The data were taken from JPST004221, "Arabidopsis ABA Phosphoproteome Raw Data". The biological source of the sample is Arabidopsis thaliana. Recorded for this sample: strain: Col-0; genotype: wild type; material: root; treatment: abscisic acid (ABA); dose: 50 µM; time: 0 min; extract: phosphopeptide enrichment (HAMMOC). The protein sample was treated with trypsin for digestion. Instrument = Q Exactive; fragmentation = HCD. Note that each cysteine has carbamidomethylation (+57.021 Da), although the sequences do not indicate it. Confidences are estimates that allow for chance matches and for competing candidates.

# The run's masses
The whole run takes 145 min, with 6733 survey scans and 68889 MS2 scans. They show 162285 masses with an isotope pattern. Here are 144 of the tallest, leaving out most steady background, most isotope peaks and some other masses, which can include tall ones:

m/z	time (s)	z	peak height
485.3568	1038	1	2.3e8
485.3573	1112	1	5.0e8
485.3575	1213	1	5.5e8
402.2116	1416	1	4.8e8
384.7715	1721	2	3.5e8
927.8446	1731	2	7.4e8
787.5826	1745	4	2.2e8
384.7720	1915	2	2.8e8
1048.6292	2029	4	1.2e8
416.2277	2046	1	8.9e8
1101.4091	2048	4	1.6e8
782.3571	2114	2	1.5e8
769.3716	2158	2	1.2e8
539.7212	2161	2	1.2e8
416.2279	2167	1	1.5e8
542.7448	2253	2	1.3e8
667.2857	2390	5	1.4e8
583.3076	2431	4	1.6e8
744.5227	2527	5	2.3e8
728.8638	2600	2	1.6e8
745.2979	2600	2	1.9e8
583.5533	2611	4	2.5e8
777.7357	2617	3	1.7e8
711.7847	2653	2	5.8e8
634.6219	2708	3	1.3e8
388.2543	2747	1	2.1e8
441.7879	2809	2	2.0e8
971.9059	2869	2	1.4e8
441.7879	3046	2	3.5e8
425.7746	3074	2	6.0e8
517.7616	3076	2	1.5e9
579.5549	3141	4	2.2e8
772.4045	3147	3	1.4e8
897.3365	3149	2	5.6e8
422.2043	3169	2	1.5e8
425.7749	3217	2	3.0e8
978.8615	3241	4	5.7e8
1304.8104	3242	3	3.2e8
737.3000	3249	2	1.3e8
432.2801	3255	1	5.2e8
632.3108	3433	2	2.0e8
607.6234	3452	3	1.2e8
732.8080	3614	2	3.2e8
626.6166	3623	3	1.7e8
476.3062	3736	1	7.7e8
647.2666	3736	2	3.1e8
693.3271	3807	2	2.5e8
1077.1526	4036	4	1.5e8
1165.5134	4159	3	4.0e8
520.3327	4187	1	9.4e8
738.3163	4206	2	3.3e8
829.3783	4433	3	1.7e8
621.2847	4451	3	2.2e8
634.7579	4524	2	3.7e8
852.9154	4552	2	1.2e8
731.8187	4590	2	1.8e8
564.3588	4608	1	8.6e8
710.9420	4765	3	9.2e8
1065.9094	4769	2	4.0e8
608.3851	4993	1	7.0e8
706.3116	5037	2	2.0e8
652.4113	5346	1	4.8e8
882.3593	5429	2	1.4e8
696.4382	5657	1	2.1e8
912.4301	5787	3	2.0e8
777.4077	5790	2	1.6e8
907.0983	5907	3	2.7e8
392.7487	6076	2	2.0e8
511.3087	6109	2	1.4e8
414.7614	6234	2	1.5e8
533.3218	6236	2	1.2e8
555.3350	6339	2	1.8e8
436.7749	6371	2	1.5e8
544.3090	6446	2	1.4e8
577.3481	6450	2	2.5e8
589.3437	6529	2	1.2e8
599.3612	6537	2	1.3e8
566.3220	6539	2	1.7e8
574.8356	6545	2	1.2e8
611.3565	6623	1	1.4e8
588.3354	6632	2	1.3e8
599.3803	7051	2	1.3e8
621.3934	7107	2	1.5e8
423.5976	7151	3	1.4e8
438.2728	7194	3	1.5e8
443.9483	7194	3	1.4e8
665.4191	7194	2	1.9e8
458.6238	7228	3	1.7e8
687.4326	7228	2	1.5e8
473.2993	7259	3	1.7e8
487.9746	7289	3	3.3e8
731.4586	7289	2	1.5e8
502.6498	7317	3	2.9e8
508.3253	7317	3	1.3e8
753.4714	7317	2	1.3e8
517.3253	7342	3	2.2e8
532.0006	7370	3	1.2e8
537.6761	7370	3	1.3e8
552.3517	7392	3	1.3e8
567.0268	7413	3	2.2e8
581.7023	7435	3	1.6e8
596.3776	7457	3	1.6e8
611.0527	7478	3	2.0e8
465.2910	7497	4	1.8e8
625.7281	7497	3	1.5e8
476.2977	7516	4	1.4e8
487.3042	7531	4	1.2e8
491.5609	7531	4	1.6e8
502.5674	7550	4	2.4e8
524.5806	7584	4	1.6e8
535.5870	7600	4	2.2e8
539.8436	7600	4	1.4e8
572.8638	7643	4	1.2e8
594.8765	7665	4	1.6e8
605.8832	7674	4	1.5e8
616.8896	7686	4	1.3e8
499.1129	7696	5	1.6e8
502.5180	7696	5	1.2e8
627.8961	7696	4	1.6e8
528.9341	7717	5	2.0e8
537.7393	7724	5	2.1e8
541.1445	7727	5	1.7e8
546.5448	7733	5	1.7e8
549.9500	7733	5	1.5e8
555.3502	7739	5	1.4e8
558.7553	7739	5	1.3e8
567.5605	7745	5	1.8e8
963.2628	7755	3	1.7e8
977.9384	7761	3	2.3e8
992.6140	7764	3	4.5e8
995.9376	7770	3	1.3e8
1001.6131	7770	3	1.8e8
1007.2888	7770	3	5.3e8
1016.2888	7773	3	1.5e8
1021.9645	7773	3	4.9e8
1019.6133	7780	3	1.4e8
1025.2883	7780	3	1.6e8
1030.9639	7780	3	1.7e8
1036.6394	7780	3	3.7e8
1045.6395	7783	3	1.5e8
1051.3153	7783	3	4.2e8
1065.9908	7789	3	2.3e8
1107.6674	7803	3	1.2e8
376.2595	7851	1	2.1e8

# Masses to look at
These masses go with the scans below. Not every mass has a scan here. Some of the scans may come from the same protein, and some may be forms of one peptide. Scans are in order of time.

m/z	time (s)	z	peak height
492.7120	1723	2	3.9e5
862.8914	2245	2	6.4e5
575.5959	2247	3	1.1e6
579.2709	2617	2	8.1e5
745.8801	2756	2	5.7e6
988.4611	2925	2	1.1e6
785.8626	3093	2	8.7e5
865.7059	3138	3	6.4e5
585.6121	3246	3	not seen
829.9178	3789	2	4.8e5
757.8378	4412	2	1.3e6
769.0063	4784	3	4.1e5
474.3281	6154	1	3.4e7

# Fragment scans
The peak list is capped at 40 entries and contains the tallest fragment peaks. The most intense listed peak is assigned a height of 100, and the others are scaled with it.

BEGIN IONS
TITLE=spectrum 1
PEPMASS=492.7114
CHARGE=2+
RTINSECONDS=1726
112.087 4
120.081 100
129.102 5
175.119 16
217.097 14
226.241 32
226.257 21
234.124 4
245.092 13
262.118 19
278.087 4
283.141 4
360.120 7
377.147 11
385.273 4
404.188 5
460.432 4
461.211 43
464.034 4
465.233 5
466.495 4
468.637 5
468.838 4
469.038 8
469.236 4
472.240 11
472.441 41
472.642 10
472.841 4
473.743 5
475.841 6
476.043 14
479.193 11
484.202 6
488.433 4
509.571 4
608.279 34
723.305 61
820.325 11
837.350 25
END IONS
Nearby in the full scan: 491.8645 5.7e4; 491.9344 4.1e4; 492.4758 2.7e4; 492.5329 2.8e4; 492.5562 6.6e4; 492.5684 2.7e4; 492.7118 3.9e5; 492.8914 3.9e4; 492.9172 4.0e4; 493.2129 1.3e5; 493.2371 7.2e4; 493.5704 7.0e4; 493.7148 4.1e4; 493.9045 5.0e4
Peaks accounted for:
175.119 y1
404.188 y3
461.211 y4
608.279 y5
723.305 y6
837.350 y7
262.118 b2
377.147 b3
820.325 y7-NH3
245.092 b2-NH3
360.120 b3-NH3
234.124 a2
484.202 p-NH3(2+)
112.087 imm(R-NH3)
120.081 imm(F)
Assignment: FNDFGNDR
Estimated confidence: 99%

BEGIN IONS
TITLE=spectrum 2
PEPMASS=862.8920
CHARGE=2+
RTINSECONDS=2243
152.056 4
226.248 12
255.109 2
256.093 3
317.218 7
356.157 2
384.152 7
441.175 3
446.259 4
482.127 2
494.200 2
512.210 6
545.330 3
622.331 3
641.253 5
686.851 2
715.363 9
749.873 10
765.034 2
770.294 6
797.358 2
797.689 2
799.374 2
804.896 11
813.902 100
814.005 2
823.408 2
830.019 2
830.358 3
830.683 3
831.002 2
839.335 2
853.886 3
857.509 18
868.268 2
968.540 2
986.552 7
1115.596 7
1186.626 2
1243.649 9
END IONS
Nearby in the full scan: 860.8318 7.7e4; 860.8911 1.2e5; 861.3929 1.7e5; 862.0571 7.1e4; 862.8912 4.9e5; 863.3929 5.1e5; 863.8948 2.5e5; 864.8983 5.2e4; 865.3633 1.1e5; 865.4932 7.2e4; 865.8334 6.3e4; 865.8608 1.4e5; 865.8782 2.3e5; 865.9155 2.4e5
Peaks accounted for:
317.218 y3
446.259 y4
545.330 y5
857.509 y8
986.552 y9
1115.596 y10
1186.626 y11
1243.649 y12
622.331 y12(2+)
686.851 y13(2+)
715.363 y14(2+)
482.127 b5
868.268 b9
968.540 y9-H2O
749.873 y15-H3PO4(2+)
255.109 b4-H3PO4
384.152 b5-H3PO4
441.175 b6-H3PO4
512.210 b7-H3PO4
641.253 b8-H3PO4
770.294 b9-H3PO4
813.902 p-H3PO4(2+)
853.886 p-H2O(2+)
Assignment: AGS[Phospho]GEGAEEPSKVEGLK
Estimated confidence: 99%

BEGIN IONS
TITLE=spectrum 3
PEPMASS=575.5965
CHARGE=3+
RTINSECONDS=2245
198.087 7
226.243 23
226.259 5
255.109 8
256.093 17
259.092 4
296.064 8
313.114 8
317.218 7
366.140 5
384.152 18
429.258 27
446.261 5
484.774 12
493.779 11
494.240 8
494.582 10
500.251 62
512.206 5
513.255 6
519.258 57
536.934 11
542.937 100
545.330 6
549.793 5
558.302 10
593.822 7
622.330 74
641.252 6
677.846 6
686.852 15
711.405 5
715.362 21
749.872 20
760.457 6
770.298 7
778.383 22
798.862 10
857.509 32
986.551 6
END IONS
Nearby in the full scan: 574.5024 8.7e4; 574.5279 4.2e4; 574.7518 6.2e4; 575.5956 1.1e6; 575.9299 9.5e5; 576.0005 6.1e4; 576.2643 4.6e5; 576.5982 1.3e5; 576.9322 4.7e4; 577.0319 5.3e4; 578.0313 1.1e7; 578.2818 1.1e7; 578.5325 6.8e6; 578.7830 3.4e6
The same neutral mass as scan 2, at another charge and at about the same time. Shared peaks include that scan's y3, y4, y5, y8, y9, y12(2+), y13(2+) and y14(2+).
Peaks accounted for:
317.218 y3
446.261 y4
545.330 y5
760.457 y7
857.509 y8
429.258 y8(2+)
986.551 y9
493.779 y9(2+)
558.302 y10(2+)
593.822 y11(2+)
622.330 y12(2+)
686.852 y13(2+)
715.362 y14(2+)
798.862 y15(2+)
296.064 b3
484.774 y9-H2O(2+)
549.793 y10-NH3(2+)
677.846 y13-H2O(2+)
749.872 y15-H3PO4(2+)
778.383 y16-H3PO4(2+)
198.087 b3-H3PO4
255.109 b4-H3PO4
384.152 b5-H3PO4
512.206 b7-H3PO4
641.252 b8-H3PO4
770.298 b9-H3PO4
542.937 p-H3PO4(3+)
259.092 EE internal
Assignment: AGS[Phospho]GEGAEEPSKVEGLK
Estimated confidence: 99%

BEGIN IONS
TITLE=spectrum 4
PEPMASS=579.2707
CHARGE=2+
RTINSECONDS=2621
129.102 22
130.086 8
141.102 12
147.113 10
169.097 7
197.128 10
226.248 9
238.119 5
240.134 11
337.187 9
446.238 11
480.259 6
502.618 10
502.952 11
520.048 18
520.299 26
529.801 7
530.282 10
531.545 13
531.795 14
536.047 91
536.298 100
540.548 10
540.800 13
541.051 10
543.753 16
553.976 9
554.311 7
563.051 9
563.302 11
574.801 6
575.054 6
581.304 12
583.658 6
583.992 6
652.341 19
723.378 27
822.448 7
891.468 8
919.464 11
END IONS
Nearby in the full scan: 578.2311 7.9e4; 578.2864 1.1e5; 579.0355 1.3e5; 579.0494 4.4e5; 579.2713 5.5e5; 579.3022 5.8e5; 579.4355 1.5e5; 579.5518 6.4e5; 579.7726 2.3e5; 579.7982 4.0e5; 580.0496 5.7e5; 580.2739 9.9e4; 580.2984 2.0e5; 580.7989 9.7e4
Peaks accounted for:
480.259 y4
581.304 y5
652.341 y6
723.378 y7
822.448 y8
543.753 y10(2+)
169.097 b2
891.468 y9-H3PO4
446.238 y9-H3PO4(2+)
238.119 b3-H3PO4
337.187 b4-H3PO4
141.102 a2
530.282 p-H3PO4(2+)
Assignment: APS[Phospho]VAATAAYR
Estimated confidence: 99%

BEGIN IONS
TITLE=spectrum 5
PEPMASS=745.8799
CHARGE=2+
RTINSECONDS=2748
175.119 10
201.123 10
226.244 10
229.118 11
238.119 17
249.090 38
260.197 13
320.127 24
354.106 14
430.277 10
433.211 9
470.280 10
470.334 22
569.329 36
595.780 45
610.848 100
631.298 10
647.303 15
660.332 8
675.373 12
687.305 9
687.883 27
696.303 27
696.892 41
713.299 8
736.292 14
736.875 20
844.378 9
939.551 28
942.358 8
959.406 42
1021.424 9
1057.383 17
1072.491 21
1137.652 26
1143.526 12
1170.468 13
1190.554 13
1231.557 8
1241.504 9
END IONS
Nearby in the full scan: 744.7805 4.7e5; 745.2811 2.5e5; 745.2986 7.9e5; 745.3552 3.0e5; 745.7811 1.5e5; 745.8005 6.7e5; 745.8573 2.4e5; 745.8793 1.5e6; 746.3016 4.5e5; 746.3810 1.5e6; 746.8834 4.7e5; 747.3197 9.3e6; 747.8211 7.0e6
Peaks accounted for:
260.197 y2
470.334 y4
939.551 y8
470.280 y8(2+)
1137.652 y10
569.329 y10(2+)
354.106 b3
1021.424 b9
1231.557 b11
610.848 y11-H3PO4(2+)
696.892 p-H3PO4(2+)
736.875 p-H2O(2+)
Assignment: ATT[Phospho]PTPDKEPLLK
Estimated confidence: 85%
Other contenders: another sequence or form - 15%

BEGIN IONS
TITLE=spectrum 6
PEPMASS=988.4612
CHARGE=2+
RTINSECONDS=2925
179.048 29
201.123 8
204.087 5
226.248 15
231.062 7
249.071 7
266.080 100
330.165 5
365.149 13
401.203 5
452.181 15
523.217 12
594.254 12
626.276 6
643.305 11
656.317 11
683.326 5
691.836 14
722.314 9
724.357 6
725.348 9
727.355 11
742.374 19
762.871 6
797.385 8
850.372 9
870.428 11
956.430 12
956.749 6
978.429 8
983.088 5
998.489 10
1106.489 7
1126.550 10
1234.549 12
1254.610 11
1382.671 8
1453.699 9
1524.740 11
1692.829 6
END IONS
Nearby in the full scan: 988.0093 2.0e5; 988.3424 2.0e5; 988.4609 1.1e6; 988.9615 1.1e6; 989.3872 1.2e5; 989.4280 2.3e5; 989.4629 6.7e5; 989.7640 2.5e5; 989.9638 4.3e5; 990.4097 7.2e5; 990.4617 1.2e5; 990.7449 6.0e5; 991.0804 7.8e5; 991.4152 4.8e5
Peaks accounted for:
179.048 y1
266.080 y2
365.149 y3
452.181 y4
523.217 y5
594.254 y6
722.314 y8
850.372 y9
978.429 y10
1106.489 y11
1234.549 y12
201.123 b2
330.165 b3
401.203 b4
643.305 b6
742.374 b7
870.428 b8
998.489 b9
1126.550 b10
1254.610 b11
1382.671 b13
1453.699 b14
1524.740 b15
626.276 b6-NH3
724.357 b7-H2O
725.348 b7-NH3
1692.829 b17-H2O
Assignment: SLEANQVQQQQGAAASVSC
Estimated confidence: 99%

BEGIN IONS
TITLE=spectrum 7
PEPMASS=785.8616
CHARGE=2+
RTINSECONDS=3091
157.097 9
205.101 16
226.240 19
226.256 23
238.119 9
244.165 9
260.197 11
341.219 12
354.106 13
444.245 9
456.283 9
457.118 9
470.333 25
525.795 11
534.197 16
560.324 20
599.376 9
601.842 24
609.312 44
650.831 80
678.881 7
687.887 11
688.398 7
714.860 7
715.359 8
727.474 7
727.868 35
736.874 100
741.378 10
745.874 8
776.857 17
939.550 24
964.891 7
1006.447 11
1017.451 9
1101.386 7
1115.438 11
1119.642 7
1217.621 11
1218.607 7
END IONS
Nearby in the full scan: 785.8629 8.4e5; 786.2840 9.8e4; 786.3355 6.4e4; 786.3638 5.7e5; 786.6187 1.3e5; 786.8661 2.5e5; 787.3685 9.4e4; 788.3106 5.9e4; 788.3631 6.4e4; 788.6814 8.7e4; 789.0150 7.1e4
Relative to scan 5, the neutral mass is about 79.96 Da heavier. Shared peaks include that scan's b3, y2, y4 and y8. Moved by the same mass, divided by the ion's charge: that scan's b9 to 1101.386, y10 to 1217.621, y10(2+) to 609.312.
Peaks accounted for:
260.197 y2
470.333 y4
599.376 y5
727.474 y6
939.550 y8
1217.621 y10
609.312 y10(2+)
354.106 b3
1101.386 b9
1119.642 y10-H3PO4
560.324 y10-H3PO4(2+)
650.831 y11-H3PO4(2+)
534.197 b5-H3PO4
736.874 p-H3PO4(2+)
776.857 p-H2O(2+)
Assignment: ATT[Phospho]PT[Phospho]PDKEPLLK
Estimated confidence: 98%

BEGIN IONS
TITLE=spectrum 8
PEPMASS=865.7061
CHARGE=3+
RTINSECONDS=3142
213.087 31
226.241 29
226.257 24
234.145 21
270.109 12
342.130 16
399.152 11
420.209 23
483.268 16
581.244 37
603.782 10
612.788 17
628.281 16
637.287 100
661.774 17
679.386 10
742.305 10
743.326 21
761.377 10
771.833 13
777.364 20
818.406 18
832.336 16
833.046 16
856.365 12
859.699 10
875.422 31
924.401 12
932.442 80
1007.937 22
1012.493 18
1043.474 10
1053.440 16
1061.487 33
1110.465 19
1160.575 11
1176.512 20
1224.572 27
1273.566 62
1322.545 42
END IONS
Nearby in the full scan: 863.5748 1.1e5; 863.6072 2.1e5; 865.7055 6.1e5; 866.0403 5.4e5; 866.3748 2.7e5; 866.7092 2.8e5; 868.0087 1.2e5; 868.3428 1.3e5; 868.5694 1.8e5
Peaks accounted for:
234.145 y2
420.209 y4
761.377 y8
818.406 y9
875.422 y10
932.442 y11
1061.487 y12
1176.512 y13
1273.566 y14
637.287 y14(2+)
743.326 y16(2+)
771.833 y17(2+)
1007.937 y21(2+)
581.244 b5
777.364 b7
924.401 b8
1053.440 b9
1110.465 b10
1322.545 b12
661.774 b12(2+)
832.336 b15(2+)
1043.474 y12-H2O
628.281 y14-H2O(2+)
483.268 b5-H3PO4
679.386 b7-H3PO4
1012.493 b10-H3PO4
1224.572 b12-H3PO4
612.788 b12-H3PO4(2+)
833.046 p-H3PO4(3+)
859.699 p-H2O(3+)
213.087 PD internal
270.109 GPD internal
342.130 PDE internal
399.152 EGPD internal
Assignment: SGS[Phospho]LRPVM[Oxidation]EGPDPDEGGGGGNIGESK
Estimated confidence: 70%
Other contenders: S[Phospho]GSLRPVM[Oxidation]EGPDPDEGGGGGNIGESK - 30%

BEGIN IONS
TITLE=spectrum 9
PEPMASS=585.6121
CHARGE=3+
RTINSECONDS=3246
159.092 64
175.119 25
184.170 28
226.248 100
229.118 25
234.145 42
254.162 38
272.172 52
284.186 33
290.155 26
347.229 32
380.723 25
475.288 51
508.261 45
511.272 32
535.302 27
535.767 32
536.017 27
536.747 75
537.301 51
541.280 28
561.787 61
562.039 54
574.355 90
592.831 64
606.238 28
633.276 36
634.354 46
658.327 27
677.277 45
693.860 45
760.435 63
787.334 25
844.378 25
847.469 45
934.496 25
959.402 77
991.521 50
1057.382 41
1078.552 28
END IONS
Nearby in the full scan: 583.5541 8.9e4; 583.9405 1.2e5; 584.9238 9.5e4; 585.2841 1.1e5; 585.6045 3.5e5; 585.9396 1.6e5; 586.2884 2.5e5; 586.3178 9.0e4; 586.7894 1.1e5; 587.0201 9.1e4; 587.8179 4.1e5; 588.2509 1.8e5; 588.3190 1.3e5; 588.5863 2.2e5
Peaks accounted for:
234.145 y2
347.229 y3
475.288 y4
574.355 y5
760.435 y6
380.723 y6(2+)
847.469 y7
934.496 y8
991.521 y9
1078.552 y10
254.162 b2
606.238 b5
677.277 b6
508.261 b5-H3PO4
290.155 b6-H3PO4(2+)
159.092 imm(W)
Assignment: RPAS[Phospho]NASGSSWVQLSK
Estimated confidence: 99%

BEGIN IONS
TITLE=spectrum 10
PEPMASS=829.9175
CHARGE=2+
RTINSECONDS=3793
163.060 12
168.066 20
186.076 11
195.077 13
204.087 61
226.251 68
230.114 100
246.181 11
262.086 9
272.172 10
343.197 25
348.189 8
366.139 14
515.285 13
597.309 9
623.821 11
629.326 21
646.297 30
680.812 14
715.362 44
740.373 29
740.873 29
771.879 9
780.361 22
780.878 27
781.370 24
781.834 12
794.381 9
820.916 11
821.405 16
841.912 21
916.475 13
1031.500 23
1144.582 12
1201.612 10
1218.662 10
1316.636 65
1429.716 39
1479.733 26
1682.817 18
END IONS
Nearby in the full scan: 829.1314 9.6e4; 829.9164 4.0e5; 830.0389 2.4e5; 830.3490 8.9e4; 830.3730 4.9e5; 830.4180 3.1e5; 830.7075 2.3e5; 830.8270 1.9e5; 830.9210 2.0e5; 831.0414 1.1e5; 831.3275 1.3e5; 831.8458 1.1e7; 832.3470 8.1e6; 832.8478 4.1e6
Peaks accounted for:
246.181 y2
515.285 y5
629.326 y6
916.475 y9
1031.500 y10
1144.582 y11
1201.612 y12
1316.636 y13
1429.716 y14
715.362 y14(2+)
230.114 b2
343.197 b3
820.916 p-H2O(2+)
821.405 p-NH3(2+)
Assignment: TQLN[Deamidated]GLDTSVNGPDVK
Estimated confidence: 99%

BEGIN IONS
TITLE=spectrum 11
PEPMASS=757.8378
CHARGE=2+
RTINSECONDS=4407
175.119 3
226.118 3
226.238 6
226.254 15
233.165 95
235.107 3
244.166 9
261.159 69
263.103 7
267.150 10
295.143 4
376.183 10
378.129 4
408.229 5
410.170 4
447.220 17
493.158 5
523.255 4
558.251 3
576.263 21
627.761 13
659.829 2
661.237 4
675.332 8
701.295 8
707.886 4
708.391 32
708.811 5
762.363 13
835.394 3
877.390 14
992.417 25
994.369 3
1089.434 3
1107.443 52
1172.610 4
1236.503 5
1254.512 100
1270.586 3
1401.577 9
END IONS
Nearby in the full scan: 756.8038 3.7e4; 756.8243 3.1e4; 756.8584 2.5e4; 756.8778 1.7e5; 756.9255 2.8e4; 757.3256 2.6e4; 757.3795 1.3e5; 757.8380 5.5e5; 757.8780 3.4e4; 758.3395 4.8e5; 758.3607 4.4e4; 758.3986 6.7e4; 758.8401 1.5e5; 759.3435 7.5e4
Peaks accounted for:
376.183 y3
447.220 y4
576.263 y5
675.332 y6
762.363 y7
877.390 y8
992.417 y9
1107.443 y10
627.761 y11(2+)
1401.577 y12
701.295 y12(2+)
261.159 b2
408.229 b3
523.255 b4
1254.512 b11
558.251 y5-H2O
1089.434 y10-H2O
1236.503 b11-H2O
233.165 a2
235.107 FD-CO internal
263.103 FD internal
267.150 FF-CO internal
295.143 FF internal
378.129 FDD internal
410.170 FFD internal
493.158 FDDD internal
Assignment: LFFDDDSVEADNK
Estimated confidence: 99%

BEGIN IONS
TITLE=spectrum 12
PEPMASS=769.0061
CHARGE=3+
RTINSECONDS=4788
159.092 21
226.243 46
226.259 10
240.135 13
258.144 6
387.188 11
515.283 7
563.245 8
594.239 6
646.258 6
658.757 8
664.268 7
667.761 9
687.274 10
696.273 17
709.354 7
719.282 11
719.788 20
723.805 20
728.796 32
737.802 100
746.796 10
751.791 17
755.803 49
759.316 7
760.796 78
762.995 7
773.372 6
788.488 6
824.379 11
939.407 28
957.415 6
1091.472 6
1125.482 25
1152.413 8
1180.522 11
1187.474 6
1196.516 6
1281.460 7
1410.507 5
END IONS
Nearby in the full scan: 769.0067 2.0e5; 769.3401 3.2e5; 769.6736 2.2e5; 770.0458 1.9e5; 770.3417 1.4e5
Peaks accounted for:
709.354 y7
824.379 y8
939.407 y9
1125.482 y10
563.245 y10(2+)
1196.516 y11
1180.522 b12
1091.472 b11-H2O
762.995 p-H2O(3+)
159.092 imm(W)
Assignment: KLS[Phospho]AIGGDEGTAWDDGAYDGVK
Estimated confidence: 55%
Other contenders: another sequence or form - 45%

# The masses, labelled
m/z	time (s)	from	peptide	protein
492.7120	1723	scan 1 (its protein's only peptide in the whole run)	FNDFGNDR	Transmembrane CLPTM1 family protein (A0A5S9Y6K4) (rests on one peptide)
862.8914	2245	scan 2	AGS[Phospho]GEGAEEPSKVEGLK	MBD10
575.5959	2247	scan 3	AGS[Phospho]GEGAEEPSKVEGLK	MBD10
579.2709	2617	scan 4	APS[Phospho]VAATAAYR	BDR4
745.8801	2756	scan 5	ATT[Phospho]PTPDKEPLLK	MBD10
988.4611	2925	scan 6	SLEANQVQQQQGAAASVSC	MBD10
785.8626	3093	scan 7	ATT[Phospho]PT[Phospho]PDKEPLLK	MBD10
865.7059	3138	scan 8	SGS[Phospho]LRPVM[Oxidation]EGPDPDEGGGGGNIGESK (site uncertain)	BDR4
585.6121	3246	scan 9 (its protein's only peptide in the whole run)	RPAS[Phospho]NASGSSWVQLSK	BSD domain-containing protein (A0A654ESF4) (rests on one peptide)
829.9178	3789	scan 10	TQLN[Deamidated]GLDTSVNGPDVK	BFRUCT3
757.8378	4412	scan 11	LFFDDDSVEADNK	BFRUCT3
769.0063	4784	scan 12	KLS[Phospho]AIGGDEGTAWDDGAYDGVK (uncertain)	JAL33, if the peptide is right
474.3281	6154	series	likely an ethoxylated polymer, in a series with steps of C2H4O	-

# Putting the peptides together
- Scans 2, 3, 5, 6 and 7: 3 peptides of Methyl-CpG-binding domain-containing protein 10 (MBD10, Q9XI36). These scans cover residues 87-99, 226-242 and 366-384 of its 384 residues.
- Scans 4 and 8: 2 peptides of AT3g19540/T31J18_4 (BDR4, Q9LH41). These scans cover residues 74-99 and 116-126 of its 485 residues.
- Scans 10 and 11: 2 peptides of Acid beta-fructofuranosidase 3, vacuolar (BFRUCT3, Q43348). These scans cover residues 308-323 and 479-491 of its 648 residues.